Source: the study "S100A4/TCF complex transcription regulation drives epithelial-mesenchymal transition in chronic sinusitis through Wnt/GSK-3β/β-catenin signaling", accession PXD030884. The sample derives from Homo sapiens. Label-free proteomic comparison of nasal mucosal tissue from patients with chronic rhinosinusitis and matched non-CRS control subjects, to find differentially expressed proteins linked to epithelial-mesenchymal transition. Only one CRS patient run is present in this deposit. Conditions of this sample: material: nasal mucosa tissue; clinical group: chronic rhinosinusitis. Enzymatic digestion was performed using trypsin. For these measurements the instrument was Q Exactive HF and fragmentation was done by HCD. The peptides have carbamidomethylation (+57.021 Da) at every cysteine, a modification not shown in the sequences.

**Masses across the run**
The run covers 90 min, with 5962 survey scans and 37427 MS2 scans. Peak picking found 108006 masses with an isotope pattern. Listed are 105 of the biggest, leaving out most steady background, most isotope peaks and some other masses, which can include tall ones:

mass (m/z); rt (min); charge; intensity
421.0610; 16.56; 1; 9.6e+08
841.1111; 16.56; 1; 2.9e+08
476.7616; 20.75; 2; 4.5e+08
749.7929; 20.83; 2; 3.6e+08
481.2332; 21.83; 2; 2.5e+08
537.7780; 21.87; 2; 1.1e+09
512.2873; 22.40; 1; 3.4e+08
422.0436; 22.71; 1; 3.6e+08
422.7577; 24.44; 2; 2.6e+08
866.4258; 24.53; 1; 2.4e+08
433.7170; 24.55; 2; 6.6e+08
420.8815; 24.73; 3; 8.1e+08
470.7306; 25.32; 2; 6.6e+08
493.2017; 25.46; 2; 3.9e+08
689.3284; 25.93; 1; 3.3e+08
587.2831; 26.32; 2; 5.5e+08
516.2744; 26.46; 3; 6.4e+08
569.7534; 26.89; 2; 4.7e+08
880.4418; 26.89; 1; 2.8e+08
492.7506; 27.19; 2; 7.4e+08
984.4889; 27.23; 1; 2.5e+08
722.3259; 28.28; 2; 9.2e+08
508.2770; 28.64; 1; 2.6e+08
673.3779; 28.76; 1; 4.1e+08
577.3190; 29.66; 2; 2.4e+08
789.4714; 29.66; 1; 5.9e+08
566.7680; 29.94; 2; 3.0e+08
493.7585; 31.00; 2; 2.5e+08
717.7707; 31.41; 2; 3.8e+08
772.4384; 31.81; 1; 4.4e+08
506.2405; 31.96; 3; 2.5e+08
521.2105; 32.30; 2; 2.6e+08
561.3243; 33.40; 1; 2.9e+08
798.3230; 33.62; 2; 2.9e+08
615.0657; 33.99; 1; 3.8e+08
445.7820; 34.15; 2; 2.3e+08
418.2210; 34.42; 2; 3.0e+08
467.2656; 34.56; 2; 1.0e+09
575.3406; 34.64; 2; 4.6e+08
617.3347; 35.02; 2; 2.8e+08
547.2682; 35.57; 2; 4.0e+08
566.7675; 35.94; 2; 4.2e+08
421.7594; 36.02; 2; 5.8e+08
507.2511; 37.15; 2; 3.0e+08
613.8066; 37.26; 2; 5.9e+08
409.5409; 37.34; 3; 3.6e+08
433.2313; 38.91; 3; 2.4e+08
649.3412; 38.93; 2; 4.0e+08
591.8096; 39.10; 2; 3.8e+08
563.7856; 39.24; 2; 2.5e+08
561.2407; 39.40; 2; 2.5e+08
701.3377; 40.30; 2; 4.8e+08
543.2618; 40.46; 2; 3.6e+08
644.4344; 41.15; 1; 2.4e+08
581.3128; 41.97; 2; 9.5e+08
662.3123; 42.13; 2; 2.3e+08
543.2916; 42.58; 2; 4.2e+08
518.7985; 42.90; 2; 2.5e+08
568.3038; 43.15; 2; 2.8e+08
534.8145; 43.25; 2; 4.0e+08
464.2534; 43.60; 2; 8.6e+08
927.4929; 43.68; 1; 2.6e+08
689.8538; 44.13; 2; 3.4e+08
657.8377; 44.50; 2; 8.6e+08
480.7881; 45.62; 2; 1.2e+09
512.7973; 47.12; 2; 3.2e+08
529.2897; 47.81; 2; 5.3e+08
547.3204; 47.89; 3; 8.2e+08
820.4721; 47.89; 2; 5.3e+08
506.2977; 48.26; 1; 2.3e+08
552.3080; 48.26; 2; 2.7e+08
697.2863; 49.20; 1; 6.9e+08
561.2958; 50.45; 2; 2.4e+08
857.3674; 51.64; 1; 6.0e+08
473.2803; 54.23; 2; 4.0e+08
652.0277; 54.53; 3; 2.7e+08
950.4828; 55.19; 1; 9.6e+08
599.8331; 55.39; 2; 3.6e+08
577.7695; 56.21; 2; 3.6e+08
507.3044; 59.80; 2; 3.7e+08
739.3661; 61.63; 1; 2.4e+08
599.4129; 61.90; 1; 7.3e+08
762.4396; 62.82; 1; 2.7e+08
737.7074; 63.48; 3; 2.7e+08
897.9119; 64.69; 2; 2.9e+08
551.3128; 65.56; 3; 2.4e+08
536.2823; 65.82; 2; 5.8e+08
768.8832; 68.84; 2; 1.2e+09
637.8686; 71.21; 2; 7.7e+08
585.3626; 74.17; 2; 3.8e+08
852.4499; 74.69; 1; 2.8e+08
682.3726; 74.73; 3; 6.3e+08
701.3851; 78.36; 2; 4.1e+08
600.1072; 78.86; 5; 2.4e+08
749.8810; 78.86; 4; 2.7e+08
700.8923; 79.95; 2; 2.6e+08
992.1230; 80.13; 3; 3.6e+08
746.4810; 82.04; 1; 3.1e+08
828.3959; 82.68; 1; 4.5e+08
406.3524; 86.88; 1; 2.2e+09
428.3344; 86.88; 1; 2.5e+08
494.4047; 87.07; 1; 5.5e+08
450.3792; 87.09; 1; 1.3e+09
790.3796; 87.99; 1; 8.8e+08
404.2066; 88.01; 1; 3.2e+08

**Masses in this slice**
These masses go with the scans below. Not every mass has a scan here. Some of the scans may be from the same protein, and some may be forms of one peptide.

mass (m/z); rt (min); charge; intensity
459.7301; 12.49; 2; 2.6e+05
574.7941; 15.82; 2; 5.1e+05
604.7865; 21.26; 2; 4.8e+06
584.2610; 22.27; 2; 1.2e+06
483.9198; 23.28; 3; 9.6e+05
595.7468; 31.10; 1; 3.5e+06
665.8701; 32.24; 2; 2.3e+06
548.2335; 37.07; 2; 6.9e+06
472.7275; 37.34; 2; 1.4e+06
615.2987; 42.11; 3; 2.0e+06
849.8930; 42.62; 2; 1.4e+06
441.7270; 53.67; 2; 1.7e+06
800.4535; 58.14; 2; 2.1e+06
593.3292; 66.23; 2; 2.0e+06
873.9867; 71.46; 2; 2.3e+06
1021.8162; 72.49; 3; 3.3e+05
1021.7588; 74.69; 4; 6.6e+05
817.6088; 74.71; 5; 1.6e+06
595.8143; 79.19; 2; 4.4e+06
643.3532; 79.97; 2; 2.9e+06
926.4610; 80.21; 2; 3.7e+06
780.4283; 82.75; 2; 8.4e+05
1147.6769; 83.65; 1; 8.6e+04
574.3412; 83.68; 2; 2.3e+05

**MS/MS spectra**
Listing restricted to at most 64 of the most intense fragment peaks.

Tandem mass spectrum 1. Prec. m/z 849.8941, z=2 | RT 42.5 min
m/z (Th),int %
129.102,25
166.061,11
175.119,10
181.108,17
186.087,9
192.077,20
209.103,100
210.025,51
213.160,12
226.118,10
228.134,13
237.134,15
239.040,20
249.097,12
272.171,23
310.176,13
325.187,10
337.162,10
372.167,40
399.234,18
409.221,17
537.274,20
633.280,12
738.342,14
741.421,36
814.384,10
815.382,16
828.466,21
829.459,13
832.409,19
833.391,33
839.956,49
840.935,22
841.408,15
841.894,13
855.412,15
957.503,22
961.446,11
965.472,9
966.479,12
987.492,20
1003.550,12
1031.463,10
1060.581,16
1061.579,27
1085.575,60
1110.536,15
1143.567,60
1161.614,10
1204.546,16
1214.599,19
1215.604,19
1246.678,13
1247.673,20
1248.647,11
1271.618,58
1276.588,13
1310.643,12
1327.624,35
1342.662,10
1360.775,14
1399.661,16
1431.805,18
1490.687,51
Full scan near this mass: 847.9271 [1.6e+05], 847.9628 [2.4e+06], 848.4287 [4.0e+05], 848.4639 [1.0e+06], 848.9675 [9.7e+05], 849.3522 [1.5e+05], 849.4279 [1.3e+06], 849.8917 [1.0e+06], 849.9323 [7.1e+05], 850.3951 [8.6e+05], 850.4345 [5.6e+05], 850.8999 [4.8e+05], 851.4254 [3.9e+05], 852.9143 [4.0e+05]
Interpretation: AHYGGFTVQNEANKY - 99%
Source protein: Fibrinogen beta chain (FGB, P02675)
Ion assignments: a2 181.108, b2 209.103, y2 310.176, b3 372.167, b6 633.280, y6 738.342, y14++ 814.384, b8-H2O 815.382, b8 833.391, b9 961.446, y8 965.472, b11 1204.546, y12 1327.624, y13 1490.687

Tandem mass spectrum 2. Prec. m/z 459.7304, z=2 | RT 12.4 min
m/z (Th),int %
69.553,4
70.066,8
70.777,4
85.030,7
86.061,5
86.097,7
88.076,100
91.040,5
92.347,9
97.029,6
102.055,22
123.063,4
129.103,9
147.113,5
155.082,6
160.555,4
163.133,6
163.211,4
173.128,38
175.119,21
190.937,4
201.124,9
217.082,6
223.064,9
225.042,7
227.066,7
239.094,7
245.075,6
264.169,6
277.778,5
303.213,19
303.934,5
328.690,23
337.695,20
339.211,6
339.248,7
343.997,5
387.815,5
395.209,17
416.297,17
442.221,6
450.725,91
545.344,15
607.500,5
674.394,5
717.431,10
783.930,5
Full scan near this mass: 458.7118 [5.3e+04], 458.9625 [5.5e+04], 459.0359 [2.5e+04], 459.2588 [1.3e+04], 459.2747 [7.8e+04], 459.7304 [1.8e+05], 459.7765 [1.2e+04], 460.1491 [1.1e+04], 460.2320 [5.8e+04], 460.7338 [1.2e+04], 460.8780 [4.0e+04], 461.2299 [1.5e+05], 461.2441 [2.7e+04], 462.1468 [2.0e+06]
Interpretation: EDEEIKR - 99%
Source protein: Periostin (POSTN, Q15063)
Ion assignments: Imm-L/I 86.097, a1 102.055, y1 175.119, a2 217.082, b2-H2O 227.066, b2 245.075, y4-H2O++ 264.169, y2 303.213, y5-H2O++ 328.690, y5++ 337.695, y6++ 395.209, y3 416.297, parent-H2O++ 450.725, y4 545.344, y5 674.394

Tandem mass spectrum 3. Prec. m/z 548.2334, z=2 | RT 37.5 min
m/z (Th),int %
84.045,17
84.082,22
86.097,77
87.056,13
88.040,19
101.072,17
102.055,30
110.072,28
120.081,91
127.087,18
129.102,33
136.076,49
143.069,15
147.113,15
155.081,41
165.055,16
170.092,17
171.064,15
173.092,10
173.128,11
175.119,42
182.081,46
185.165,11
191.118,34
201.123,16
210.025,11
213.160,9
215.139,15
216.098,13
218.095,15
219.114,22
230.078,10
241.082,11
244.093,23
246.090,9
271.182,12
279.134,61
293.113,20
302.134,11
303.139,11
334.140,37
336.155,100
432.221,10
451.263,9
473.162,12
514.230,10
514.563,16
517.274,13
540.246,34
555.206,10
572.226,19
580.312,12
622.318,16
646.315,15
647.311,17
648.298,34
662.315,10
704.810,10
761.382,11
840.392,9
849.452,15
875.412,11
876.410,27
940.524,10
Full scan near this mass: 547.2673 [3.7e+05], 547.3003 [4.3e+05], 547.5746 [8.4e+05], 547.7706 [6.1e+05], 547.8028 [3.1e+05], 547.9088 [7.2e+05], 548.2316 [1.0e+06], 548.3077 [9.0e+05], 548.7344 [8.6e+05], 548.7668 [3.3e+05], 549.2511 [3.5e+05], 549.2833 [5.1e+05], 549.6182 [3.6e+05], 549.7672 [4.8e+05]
Interpretation: DNENVVNEY - 70%; else something else - 30%
Source protein: Fibrinogen beta chain (FGB, P02675), if the peptide is right
Ion assignments: Imm-E-H2O 84.045, Imm-N 87.056, a1 88.040, Imm-E 102.055, Imm-Y 136.076, y1 182.081, b2 230.078, y2-H2O 293.113, b4 473.162, b5-NH3 555.206, b5 572.226

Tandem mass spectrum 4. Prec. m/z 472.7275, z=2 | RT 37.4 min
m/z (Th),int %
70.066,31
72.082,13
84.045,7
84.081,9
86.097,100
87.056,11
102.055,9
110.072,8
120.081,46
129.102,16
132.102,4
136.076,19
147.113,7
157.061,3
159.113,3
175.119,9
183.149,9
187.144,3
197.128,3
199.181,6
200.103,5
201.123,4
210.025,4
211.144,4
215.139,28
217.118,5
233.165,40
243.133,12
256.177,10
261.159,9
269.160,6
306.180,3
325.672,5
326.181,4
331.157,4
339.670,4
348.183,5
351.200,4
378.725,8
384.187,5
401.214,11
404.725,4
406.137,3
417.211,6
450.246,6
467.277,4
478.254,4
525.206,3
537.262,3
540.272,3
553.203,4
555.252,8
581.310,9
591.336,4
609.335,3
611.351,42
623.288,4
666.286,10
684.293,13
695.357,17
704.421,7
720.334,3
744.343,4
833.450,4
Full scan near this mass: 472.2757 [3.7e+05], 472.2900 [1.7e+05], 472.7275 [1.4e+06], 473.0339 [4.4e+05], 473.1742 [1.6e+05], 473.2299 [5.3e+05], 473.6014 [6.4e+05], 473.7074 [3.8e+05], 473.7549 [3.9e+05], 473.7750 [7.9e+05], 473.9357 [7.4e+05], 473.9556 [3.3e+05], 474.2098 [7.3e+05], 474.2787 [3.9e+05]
Interpretation: FIEGGDGHL - 70%; else something else - 30%
Source protein: Periostin (POSTN, Q15063), if the peptide is right
Ion assignments: Imm-E-H2O 84.045, Imm-L/I 86.097, Imm-E 102.055, Imm-H 110.072, Imm-F 120.081, y1 132.102, a2 233.165, b2 261.159, y2 269.160, y3 326.181, y6 555.252, y7-H2O 666.286, y7 684.293

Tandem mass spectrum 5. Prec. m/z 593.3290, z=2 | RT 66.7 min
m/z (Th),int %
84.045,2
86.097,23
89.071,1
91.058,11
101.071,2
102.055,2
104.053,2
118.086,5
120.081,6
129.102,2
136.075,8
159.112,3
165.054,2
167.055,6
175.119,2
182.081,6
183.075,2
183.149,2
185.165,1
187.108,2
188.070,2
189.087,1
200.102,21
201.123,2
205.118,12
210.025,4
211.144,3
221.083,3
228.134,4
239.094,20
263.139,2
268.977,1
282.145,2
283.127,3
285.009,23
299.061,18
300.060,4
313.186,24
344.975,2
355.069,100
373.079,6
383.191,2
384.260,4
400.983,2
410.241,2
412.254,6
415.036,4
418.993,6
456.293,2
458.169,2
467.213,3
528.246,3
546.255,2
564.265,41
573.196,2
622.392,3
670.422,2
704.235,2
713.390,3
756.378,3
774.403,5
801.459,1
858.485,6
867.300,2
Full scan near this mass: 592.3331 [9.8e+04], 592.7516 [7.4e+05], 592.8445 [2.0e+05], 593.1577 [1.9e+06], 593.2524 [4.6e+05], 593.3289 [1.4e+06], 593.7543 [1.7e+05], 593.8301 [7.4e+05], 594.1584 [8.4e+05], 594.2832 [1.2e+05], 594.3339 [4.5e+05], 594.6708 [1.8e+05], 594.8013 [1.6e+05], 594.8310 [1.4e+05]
Interpretation: AQLVPLPPSTY - 99%
Source protein: Alpha-2-HS-glycoprotein (AHSG, P02765)
Ion assignments: Imm-Q-NH3 84.045, Imm-L/I 86.097, Imm-Q 101.071, Imm-Y 136.075, y1 182.081, b2-NH3 183.075, b2 200.102, internal PPS 282.145, y2 283.127, b3 313.186, internal PPST 383.191, a4 384.260, b4 412.254, y4 467.213, y5-H2O 546.255, y5 564.265, b6 622.392, y7 774.403

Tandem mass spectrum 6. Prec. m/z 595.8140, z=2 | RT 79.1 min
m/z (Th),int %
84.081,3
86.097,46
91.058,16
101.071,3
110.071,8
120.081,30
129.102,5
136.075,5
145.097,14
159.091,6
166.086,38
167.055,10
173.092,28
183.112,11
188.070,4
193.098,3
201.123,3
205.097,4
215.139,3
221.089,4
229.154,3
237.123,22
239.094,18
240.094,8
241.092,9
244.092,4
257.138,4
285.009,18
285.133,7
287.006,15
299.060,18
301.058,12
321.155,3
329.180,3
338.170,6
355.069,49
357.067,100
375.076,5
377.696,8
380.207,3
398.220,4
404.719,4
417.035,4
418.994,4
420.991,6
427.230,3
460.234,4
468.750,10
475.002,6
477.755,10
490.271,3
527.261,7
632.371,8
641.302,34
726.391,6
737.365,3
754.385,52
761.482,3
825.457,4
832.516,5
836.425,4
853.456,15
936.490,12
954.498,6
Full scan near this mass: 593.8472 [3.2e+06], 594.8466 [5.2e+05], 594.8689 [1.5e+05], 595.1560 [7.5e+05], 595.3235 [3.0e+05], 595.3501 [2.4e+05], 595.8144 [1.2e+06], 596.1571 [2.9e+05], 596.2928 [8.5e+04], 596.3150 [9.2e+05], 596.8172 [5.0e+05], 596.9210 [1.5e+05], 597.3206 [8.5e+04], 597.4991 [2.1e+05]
Interpretation: HFLENLVTAF - 99%
Source protein: Collagen alpha-1(XIV) chain (COL14A1, Q05707)
Ion assignments: Imm-L/I 86.097, Imm-H 110.071, Imm-F 120.081, internal TA-CO 145.097, y1 166.086, internal TA 173.092, internal VT-H2O 183.112, internal VT 201.123, y2 237.123, internal EN 244.092, a2 257.138, b2 285.133, b5++ 321.155, y3 338.170, b6++ 377.696, b3-H2O 380.207, b3 398.220, b7++ 427.230, b8-H2O++ 468.750, b8++ 477.755, b4 527.261, b5 641.302, a6 726.391, b6-NH3 737.365, b6 754.385, a7 825.457, b7-NH3 836.425, b7 853.456, b8-H2O 936.490, b8 954.498

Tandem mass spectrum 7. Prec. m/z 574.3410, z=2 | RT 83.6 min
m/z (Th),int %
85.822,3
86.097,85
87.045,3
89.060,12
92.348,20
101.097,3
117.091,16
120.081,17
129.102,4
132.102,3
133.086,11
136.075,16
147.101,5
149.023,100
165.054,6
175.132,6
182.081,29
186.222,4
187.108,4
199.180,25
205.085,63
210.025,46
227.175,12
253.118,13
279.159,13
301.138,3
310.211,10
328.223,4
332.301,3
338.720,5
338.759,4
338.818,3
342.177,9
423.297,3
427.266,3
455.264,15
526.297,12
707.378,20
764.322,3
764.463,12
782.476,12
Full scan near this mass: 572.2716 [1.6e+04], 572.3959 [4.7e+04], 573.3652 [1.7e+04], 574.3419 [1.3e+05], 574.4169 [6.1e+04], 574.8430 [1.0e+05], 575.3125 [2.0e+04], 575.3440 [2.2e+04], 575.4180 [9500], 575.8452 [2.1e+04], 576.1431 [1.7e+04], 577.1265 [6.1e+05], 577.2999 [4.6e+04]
Interpretation: IITIPPFLAY - 99%
Source protein: Peptidyl-prolyl cis-trans isomerase FKBP9 (FKBP9, O95302)
Ion assignments: Imm-L/I 86.097, Imm-F 120.081, Imm-Y 136.075, y1 182.081, a2 199.180, b2 227.175, y2 253.118, b3-H2O 310.211, b3 328.223, b4-H2O 423.297, internal IPPF 455.264, y6 707.378, b7-H2O 764.463, b7 782.476

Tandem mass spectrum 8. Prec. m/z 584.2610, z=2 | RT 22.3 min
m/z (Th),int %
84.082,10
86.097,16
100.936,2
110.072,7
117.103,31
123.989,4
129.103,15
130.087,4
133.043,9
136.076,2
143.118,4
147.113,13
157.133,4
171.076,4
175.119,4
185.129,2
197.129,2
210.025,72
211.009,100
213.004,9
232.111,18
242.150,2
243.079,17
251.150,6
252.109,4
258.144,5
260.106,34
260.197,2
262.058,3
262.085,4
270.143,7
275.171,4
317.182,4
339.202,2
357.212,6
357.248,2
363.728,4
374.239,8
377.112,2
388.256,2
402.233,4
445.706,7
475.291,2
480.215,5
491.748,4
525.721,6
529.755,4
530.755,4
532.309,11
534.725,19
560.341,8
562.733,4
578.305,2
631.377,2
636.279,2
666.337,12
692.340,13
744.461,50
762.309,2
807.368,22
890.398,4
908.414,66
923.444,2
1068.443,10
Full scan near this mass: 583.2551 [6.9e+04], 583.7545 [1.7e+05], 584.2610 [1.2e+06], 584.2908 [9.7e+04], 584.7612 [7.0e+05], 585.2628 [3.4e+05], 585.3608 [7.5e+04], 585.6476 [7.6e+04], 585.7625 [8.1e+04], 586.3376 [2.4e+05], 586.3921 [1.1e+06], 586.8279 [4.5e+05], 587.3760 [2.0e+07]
Interpretation: VCTDCGTNLK - 99%
Source protein: PDZ and LIM domain protein 1 (PDLIM1, O00151)
Ion assignments: Imm-K-NH3 84.082, Imm-L/I 86.097, y1-H2O 129.103, y1-NH3 130.087, Imm-C(cam) 133.043, y1 147.113, a2 232.111, y5-NH3++ 258.144, b2 260.106, y2 260.197, y3-NH3 357.212, y3 374.239, internal CTD 377.112, y8-H2O++ 445.706, y4 475.291, y9-H2O++ 525.721, y5 532.309, y9++ 534.725, y6 692.340, y7 807.368, y8-H2O 890.398, y8 908.414, y9 1068.443

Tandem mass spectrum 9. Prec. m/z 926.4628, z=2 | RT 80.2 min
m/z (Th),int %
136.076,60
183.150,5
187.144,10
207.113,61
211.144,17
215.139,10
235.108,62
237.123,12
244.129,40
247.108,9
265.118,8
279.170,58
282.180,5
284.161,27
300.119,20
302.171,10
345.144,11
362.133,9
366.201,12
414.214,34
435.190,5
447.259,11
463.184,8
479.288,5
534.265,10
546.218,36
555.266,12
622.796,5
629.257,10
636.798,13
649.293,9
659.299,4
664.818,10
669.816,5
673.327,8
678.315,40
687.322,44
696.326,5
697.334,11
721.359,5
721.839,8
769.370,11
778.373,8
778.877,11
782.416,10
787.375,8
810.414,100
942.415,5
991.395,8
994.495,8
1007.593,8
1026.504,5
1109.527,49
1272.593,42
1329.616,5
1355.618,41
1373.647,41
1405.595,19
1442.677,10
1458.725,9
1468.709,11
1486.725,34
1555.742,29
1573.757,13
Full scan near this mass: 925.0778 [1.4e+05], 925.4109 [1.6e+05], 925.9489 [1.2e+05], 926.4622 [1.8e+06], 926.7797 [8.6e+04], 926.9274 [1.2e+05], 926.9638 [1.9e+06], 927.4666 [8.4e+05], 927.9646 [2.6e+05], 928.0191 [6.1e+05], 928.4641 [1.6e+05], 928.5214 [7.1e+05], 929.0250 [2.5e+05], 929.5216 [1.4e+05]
Interpretation: YLHPEGLPSDYTISFL - 99%
Source protein: Collagen alpha-1(XIV) chain (COL14A1, Q05707)
Ion assignments: Imm-Y 136.076, internal LP-CO 183.150, internal TI-CO 187.144, internal SF-CO 207.113, internal LP 211.144, internal TI 215.139, internal SF 235.108, internal YT-CO 237.123, internal YT-H2O 247.108, internal YT 265.118, y2 279.170, internal TIS-H2O 284.161, internal PSD 300.119, internal TIS 302.171, y3 366.201, b3 414.214, internal PSDY 463.184, y4 479.288, b10++ 555.266, b11++ 636.798, b12-H2O++ 678.315, b12++ 687.322, b6 697.334, b14-H2O++ 778.373, b14-H2O++ iso1 778.877, a7 782.416, b14++ 787.375, b7 810.414, b9 994.495, b10 1109.527, b11 1272.593, b12-H2O 1355.618, b12 1373.647, a13 1458.725, b13-H2O 1468.709, b13 1486.725, b14-H2O 1555.742, b14 1573.757

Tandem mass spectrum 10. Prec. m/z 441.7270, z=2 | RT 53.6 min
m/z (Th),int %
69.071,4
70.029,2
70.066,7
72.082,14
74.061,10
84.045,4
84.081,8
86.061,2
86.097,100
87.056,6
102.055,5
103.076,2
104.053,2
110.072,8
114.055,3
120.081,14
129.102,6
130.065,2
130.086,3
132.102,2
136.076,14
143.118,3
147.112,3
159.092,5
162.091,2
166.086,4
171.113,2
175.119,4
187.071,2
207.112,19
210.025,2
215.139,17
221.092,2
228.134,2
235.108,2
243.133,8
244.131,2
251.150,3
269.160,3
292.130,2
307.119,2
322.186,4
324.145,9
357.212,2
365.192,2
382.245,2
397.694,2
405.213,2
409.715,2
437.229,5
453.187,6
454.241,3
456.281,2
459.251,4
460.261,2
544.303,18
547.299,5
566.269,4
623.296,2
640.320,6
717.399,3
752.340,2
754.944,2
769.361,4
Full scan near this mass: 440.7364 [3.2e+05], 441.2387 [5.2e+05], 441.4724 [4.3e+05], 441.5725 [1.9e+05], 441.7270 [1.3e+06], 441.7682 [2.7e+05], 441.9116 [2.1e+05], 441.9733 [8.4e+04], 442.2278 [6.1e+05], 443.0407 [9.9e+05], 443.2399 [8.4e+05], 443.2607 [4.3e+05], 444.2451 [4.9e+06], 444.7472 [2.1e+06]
Interpretation: IEWHLNA - 65%; else something else - 35%
Source protein: Collagen alpha-1(XIV) chain (COL14A1, Q05707), if the peptide is right
Ion assignments: Imm-E-H2O 84.045, Imm-L/I 86.097, Imm-N 87.056, Imm-E 102.055, Imm-H 110.072, Imm-W 159.092, y2-NH3 187.071, a2 215.139, internal LN 228.134, b2 243.133, internal HL 251.150, internal WH 324.145, internal HLN 365.192, internal WHL 437.229, internal EWH 453.187, y4 454.241, b4 566.269, y5-NH3 623.296, y5 640.320, y6-NH3 752.340, y6 769.361

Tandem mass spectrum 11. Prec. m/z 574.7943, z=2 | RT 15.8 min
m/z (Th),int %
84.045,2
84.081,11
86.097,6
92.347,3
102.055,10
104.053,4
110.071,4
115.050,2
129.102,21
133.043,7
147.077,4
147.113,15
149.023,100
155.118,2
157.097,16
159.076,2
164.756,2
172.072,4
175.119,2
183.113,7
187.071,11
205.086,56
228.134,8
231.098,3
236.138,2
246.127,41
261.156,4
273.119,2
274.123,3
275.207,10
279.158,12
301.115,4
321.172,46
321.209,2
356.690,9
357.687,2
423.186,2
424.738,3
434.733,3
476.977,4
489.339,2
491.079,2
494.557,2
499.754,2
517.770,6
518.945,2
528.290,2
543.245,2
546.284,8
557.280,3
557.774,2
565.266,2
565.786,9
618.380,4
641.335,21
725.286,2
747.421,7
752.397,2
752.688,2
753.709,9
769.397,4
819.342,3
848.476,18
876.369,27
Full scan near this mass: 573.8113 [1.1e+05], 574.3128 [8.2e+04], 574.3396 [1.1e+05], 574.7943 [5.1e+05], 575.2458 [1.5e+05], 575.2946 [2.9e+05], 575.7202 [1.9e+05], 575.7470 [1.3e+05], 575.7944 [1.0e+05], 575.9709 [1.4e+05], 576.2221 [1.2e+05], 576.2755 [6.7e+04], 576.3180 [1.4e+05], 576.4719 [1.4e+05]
Interpretation: GGGETEETLKK - 99%
Source protein: Periostin (POSTN, Q15063)
Ion assignments: Imm-E-H2O 84.045, Imm-K-NH3 84.081, Imm-L/I 86.097, Imm-E 102.055, b2 115.050, y1-H2O 129.102, y1 147.113, b3 172.072, a4 273.119, y2 275.207, b4 301.115, y7++ 424.738, y4 489.339, y9++ 517.770, y10++ 546.284, parent-H2O++ 565.786, y5 618.380, y6 747.421, y7 848.476

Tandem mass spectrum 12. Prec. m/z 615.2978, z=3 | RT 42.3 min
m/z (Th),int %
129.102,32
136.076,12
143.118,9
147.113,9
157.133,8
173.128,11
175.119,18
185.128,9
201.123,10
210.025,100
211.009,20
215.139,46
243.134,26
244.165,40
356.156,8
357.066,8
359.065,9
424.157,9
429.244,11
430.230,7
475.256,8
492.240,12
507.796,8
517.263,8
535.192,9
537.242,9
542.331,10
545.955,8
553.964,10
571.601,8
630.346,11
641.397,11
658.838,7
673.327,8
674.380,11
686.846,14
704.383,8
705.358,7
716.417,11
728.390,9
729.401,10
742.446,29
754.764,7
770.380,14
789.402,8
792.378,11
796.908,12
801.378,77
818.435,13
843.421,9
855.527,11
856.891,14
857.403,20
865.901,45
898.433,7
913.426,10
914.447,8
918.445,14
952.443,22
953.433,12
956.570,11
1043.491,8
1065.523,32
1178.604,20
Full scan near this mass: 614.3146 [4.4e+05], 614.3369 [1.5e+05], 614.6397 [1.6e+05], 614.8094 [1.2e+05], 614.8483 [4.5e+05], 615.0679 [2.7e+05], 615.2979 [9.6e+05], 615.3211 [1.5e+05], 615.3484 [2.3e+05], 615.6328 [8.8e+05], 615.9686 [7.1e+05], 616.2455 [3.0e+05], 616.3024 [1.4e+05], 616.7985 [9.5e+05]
Interpretation: IEGGDGHLFEDEEIKR - 99%
Source protein: Periostin (POSTN, Q15063)
Ion assignments: y1 175.119, a2 215.139, b2 243.134, y5 674.380, y11++ 686.846, y6 789.402, y14-H2O++ 792.378, y14++ 801.378, y15-H2O++ 856.891, y15++ 865.901, y7 918.445, y8 1065.523, y9 1178.604

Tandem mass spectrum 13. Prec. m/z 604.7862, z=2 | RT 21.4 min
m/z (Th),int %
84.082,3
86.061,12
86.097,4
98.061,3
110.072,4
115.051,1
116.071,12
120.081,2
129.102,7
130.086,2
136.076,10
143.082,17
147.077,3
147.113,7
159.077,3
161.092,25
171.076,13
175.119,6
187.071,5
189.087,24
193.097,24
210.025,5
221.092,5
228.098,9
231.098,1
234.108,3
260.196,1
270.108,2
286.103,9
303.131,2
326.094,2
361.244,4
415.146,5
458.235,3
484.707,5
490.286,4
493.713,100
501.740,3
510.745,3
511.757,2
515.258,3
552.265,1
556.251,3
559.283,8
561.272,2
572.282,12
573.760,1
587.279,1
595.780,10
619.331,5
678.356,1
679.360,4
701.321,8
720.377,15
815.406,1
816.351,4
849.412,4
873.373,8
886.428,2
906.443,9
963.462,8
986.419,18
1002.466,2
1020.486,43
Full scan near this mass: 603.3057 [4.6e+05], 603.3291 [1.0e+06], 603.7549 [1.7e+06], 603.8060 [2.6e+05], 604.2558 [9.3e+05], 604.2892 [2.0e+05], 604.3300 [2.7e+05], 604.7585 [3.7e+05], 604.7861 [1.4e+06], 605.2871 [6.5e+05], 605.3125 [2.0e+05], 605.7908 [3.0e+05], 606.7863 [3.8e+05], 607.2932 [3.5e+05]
Interpretation: STGGGETEETLK - 99%
Source protein: Periostin (POSTN, Q15063)
Ion assignments: Imm-K-NH3 84.082, Imm-L/I 86.097, y1-H2O 129.102, y1-NH3 130.086, y1 147.113, a2 161.092, b2-H2O 171.076, b2 189.087, b3-H2O 228.098, y2 260.196, b4 303.131, y3 361.244, y4 490.286, y10-H2O++ 501.740, y10++ 510.745, y11-H2O++ 552.265, y11++ 561.272, parent-H2O++ 595.780, y5 619.331, y6 720.377, y7 849.412, y8 906.443, y9 963.462, y10-H2O 1002.466, y10 1020.486

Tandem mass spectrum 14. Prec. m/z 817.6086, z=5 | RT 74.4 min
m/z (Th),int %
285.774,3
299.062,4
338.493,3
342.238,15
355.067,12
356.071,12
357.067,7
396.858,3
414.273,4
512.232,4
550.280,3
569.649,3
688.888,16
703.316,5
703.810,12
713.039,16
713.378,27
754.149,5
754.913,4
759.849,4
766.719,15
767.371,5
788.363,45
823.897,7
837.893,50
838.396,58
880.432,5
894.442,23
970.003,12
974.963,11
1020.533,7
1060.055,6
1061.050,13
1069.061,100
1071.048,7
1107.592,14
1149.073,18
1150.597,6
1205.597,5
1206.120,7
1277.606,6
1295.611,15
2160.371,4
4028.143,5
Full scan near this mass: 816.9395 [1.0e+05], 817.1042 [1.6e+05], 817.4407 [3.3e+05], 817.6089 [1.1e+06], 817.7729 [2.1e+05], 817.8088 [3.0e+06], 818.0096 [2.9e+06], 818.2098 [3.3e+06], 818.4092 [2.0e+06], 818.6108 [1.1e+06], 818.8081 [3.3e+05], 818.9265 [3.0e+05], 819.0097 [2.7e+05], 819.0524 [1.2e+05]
Interpretation: KAPDAGGCLHADPDLGVLCPTGCQLQEALLQQERPIR - 90%
Source protein: Fibrinogen beta chain (FGB, P02675)
Ion assignments: b14++ 703.316, y18+++ 713.039, y18+++ iso1 713.378, b15++ 759.849, b16++ 788.363, b17++ 837.893, b17++ iso1 838.396, b18++ 894.442, y16++ 970.003, y17++ 1020.533, y18-H2O++ 1060.055, y18++ 1069.061, y19++ 1149.073, y20++ 1205.597, y35+++ 1295.611

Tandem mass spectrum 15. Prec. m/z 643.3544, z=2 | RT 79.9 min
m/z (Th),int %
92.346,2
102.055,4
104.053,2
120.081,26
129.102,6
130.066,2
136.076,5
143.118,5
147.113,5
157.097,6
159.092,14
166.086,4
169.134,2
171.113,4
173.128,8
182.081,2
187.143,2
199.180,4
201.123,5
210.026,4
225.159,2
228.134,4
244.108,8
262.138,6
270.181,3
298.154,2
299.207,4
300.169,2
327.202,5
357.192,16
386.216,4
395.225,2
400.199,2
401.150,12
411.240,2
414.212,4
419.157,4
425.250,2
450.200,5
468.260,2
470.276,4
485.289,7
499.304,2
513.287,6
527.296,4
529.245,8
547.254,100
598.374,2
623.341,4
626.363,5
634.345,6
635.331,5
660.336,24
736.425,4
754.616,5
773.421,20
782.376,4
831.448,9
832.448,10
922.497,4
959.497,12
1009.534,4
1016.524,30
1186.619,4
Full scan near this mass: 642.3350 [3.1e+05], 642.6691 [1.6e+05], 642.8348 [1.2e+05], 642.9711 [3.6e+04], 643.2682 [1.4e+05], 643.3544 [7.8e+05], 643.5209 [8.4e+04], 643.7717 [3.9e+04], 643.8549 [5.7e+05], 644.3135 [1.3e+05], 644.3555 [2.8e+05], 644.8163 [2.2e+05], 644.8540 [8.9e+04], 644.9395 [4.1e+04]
Interpretation: VGIGWLIPGMDK - 99%
Source protein: Peptidyl-prolyl cis-trans isomerase FKBP9 (FKBP9, O95302)
Ion assignments: Imm-M 104.053, a2 129.102, internal GI-CO 143.118, y1 147.113, b2 157.097, Imm-W 159.092, internal GI 171.113, internal GIG 228.134, internal GW 244.108, y2 262.138, b3 270.181, a4 299.207, internal WL 300.169, b4 327.202, internal IGW 357.192, internal PGMD 401.150, internal GIGW 414.212, y4 450.200, internal IGWL 470.276, a5 485.289, b5 513.287, y5-H2O 529.245, y5 547.254, a6 598.374, b6 626.363, parent-H2O++ 634.345, y6 660.336, y7 773.421, y8 959.497, y9 1016.524, y11 1186.619

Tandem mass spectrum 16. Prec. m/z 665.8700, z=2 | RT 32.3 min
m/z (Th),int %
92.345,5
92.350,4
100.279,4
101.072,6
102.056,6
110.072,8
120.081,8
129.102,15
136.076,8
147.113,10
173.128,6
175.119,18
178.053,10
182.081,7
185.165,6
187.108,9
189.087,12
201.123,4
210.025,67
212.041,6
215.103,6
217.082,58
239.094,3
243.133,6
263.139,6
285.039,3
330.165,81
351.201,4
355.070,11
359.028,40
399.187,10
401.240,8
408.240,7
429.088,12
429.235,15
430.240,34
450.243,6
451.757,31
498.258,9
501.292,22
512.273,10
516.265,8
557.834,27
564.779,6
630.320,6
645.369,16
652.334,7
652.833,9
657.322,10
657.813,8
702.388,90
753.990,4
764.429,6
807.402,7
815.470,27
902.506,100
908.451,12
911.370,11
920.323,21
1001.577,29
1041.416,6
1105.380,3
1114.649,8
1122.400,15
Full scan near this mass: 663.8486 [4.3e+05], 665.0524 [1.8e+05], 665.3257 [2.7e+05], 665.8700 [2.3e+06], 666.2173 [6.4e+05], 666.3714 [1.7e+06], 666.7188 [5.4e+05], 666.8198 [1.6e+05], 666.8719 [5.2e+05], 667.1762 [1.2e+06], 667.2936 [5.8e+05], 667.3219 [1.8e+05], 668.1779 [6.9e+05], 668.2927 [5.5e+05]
Interpretation: SELVSIGSKPSAR - 99%
Source protein: Collagen alpha-1(XIV) chain (COL14A1, Q05707)
Ion assignments: Imm-E 102.056, internal SI-CO 173.128, y1 175.119, internal VS 187.108, a2 189.087, internal SI 201.123, b2 217.082, internal EL 243.133, b3 330.165, a4 401.240, y8++ 408.240, b4 429.235, y4 430.240, y9++ 451.757, b5-H2O 498.258, y10++ 501.292, b5 516.265, y11++ 557.834, y6 645.369, y7 702.388, y8 815.470, y9 902.506, y10 1001.577, y11 1114.649

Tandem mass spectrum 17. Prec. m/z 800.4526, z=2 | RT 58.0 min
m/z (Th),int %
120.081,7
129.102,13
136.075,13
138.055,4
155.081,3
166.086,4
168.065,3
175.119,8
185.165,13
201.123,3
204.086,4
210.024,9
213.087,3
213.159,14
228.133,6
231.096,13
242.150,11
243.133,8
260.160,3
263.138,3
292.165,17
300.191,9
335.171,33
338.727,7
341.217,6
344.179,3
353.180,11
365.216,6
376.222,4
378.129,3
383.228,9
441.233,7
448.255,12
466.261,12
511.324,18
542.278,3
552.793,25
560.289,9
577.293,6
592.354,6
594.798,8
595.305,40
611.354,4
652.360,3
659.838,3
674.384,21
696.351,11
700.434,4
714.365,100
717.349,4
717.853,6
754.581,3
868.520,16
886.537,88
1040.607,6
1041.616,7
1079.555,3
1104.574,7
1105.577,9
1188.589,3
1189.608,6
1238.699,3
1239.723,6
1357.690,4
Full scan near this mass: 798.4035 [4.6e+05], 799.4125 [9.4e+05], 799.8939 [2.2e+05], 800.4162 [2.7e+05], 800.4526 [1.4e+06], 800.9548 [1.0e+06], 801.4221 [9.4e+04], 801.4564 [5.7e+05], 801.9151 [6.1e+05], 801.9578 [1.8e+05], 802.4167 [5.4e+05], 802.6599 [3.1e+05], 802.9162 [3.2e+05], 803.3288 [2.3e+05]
Interpretation: IVYKPVSVPGPTLET - 90%
Source protein: Collagen alpha-1(XIV) chain (COL14A1, Q05707)
Ion assignments: Imm-Y 136.075, internal PG 155.081, a2 185.165, b2 213.159, y2-H2O 231.096, internal LE 243.133, internal VY 263.138, internal YK 292.165, y3-H2O 344.179, internal PGPT 353.180, b3 376.222, internal PVSV 383.228, internal PTLE 441.233, internal PGPTL 466.261, y5-H2O 542.278, y5 560.289, internal PGPTLE 595.305, b12-NH3++ 611.354, y7-H2O 696.351, b6 700.434, y7 714.365, b8-H2O 868.520, b8 886.537, b10 1040.607, b10 iso1 1041.616, b12 1238.699

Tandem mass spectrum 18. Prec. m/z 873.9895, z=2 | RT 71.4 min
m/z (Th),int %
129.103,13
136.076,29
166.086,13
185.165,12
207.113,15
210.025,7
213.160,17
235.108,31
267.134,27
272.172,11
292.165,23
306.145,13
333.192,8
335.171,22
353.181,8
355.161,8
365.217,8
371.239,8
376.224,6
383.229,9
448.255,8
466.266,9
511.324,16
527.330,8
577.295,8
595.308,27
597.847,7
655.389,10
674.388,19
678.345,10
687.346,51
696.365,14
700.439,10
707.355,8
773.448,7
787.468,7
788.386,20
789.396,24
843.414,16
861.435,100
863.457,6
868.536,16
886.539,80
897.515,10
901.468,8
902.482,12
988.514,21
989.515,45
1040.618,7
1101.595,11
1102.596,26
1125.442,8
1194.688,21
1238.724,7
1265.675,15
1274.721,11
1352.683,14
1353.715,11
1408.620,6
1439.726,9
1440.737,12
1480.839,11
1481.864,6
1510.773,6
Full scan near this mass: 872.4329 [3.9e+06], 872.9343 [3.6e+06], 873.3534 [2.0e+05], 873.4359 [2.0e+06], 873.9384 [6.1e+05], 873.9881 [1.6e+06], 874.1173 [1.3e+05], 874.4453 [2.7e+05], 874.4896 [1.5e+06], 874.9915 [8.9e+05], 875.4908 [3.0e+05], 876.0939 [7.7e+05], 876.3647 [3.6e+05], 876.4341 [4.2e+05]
Compared with scan 17, this peptide measures about 147.07 Da heavier. Shared peaks include scan 17's b2, b3, b6, b8, b10 and b12. Moved by the same mass: scan 17's y5 to 707.355 (y6 here), y7 to 861.435 (y8 here).
Interpretation: IVYKPVSVPGPTLETF - 99%
Source protein: Collagen alpha-1(XIV) chain (COL14A1, Q05707)
Ion assignments: Imm-Y 136.076, y1 166.086, a2 185.165, b2 213.160, y2 267.134, internal PGPT 353.181, b3 376.224, internal PVSV 383.229, internal PGPTL 466.266, internal PGPTLE 595.308, b6 700.439, y6 707.355, b7 787.468, y8 861.435, b8-H2O 868.536, b8 886.539, b10 1040.618, b12 1238.724, b14 1480.839

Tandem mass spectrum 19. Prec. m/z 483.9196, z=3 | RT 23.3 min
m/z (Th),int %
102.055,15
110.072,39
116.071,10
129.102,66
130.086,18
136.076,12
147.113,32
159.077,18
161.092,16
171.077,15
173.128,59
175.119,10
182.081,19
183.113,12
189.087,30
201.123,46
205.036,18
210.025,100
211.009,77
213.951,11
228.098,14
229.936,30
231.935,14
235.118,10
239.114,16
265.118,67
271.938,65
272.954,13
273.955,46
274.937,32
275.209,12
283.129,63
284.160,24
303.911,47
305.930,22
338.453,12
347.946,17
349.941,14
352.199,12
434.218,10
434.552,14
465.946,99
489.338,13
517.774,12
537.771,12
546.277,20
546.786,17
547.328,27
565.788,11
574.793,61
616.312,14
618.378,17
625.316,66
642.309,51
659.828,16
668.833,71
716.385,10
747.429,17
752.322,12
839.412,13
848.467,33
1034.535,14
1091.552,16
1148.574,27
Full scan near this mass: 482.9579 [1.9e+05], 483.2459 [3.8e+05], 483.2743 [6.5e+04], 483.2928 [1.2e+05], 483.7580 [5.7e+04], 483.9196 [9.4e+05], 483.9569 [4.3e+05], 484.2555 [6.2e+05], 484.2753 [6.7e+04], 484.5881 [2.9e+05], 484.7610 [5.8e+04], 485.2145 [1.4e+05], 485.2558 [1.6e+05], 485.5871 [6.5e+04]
Relative to scan 11, the neutral mass is about 301.16 Da heavier. Recurring here: scan 11's y1, y2, y4, y5, y6, y7, y9++ and y10++.
Interpretation: ISTGGGETEETLKK - 99%
Source protein: Periostin (POSTN, Q15063)
Ion assignments: Imm-E 102.055, y1-H2O 129.102, y1-NH3 130.086, y1 147.113, a2 173.128, b2-H2O 183.113, b2 201.123, y2 275.209, b3-H2O 284.160, y4 489.338, y9++ 517.774, y10-NH3++ 537.771, y10++ 546.277, y11-H2O++ 565.788, y11++ 574.793, y12-H2O++ 616.312, y5 618.378, y12++ 625.316, y13-H2O++ 659.828, y13++ 668.833, y6 747.429, y7 848.467, y9 1034.535, y10 1091.552, y11 1148.574

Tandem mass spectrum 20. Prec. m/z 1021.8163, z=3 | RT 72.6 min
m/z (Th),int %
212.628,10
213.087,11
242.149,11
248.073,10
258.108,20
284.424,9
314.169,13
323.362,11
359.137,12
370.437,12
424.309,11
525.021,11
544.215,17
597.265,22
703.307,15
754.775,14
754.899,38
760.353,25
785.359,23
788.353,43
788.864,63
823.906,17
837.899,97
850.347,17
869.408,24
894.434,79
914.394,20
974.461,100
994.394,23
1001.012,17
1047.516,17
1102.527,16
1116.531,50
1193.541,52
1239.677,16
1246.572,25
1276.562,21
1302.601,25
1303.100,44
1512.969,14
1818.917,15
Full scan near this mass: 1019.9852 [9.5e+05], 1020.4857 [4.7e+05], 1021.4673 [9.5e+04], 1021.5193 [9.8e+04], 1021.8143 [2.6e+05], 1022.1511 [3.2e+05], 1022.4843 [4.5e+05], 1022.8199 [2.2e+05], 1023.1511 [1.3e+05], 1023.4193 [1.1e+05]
Relative to scan 14, the neutral mass is about 1020.58 Da lighter. Shared peaks include scan 14's b14++, b16++, b17++ and b18++.
Interpretation: KAPDAGGCLHADPDLGVLCPTGCQLQEAL - 90%
Source protein: Fibrinogen beta chain (FGB, P02675)
Ion assignments: internal PD 213.087, internal QL 242.149, internal QE 258.108, y3-H2O 314.169, internal CPT 359.137, internal PTGCQ 544.215, b12++ 597.265, b14++ 703.307, b16++ 788.353, b17++ 837.899, b18++ 894.434, b19++ 974.461, y10 1116.531, b12 1193.541, y11 1276.562, b25++ 1302.601, b25++ iso1 1303.100

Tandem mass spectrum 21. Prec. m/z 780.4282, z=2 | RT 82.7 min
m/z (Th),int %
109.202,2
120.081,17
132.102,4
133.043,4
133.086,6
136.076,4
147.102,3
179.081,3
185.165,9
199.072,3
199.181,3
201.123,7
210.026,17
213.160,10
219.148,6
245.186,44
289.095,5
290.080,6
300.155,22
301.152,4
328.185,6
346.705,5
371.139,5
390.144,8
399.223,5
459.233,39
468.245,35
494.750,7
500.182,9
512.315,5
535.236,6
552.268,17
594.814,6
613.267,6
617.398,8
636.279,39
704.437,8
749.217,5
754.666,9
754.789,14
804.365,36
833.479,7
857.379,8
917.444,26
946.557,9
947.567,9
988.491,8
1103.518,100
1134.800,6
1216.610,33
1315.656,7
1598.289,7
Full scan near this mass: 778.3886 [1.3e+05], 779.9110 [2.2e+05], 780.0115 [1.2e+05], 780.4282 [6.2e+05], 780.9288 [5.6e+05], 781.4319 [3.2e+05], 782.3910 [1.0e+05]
Interpretation: FVCQTPAIADIVIL - 99%
Source protein: Collagen alpha-1(XIV) chain (COL14A1, Q05707)
Ion assignments: Imm-F 120.081, y1 132.102, Imm-C(cam) 133.043, internal IV-CO 185.165, internal IV 213.160, a2 219.148, y2 245.186, internal CQ 289.095, internal IAD 300.155, internal DIV 328.185, internal CQT 390.144, internal ADIV 399.223, internal PAIAD 468.245, b4 535.236, b5 636.279, b7 804.365, b8 917.444, b9 988.491, b10 1103.518, b11 1216.610, b12 1315.656

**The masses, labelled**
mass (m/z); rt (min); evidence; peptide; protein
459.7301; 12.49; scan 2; EDEEIKR; POSTN
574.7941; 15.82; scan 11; GGGETEETLKK; POSTN
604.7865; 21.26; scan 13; STGGGETEETLK; POSTN
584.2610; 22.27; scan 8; VCTDCGTNLK; PDLIM1
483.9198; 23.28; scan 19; ISTGGGETEETLKK; POSTN
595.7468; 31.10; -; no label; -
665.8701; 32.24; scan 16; SELVSIGSKPSAR; COL14A1
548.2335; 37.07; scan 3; DNENVVNEY (uncertain); FGB, if the peptide is right
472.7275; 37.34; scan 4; FIEGGDGHL (uncertain); POSTN, if the peptide is right
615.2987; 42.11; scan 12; IEGGDGHLFEDEEIKR; POSTN
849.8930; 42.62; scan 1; AHYGGFTVQNEANKY; FGB
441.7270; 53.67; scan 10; IEWHLNA (uncertain); COL14A1, if the peptide is right
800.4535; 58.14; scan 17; IVYKPVSVPGPTLET; COL14A1
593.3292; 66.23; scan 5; AQLVPLPPSTY; AHSG
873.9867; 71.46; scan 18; IVYKPVSVPGPTLETF; COL14A1
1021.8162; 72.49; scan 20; KAPDAGGCLHADPDLGVLCPTGCQLQEAL; FGB
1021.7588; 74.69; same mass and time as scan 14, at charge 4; KAPDAGGCLHADPDLGVLCPTGCQLQEALLQQERPIR; FGB
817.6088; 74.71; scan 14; KAPDAGGCLHADPDLGVLCPTGCQLQEALLQQERPIR; FGB
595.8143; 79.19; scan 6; HFLENLVTAF; COL14A1
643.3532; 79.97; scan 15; VGIGWLIPGMDK; FKBP9
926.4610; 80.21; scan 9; YLHPEGLPSDYTISFL; COL14A1
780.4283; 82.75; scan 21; FVCQTPAIADIVIL; COL14A1
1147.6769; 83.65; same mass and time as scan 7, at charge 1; IITIPPFLAY; FKBP9
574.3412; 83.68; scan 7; IITIPPFLAY; FKBP9

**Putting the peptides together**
- Scans 1, 14 and 20: 3 peptides of Fibrinogen beta chain (FGB, P02675). These scans cover residues 88-124 and 354-368 of its 491 residues. Scan 3 may belong here too.
- Scans 2, 11, 12, 13 and 19: 5 peptides of Periostin (POSTN, Q15063). These scans cover residues 765-778 and 791-806 of its 836 residues. Scan 4 may belong here too.
- Scans 6, 9, 16, 17, 18 and 21: 6 peptides of Collagen alpha-1(XIV) chain (COL14A1, Q05707). These scans cover residues 149-162, 179-188, 861-876, 1175-1187 and 1276-1291 of its 1796 residues. Scan 10 may belong here too.
- Scans 7 and 15: 2 peptides of Peptidyl-prolyl cis-trans isomerase FKBP9 (FKBP9, O95302). These scans cover residues 197-208 and 220-229 of its 570 residues.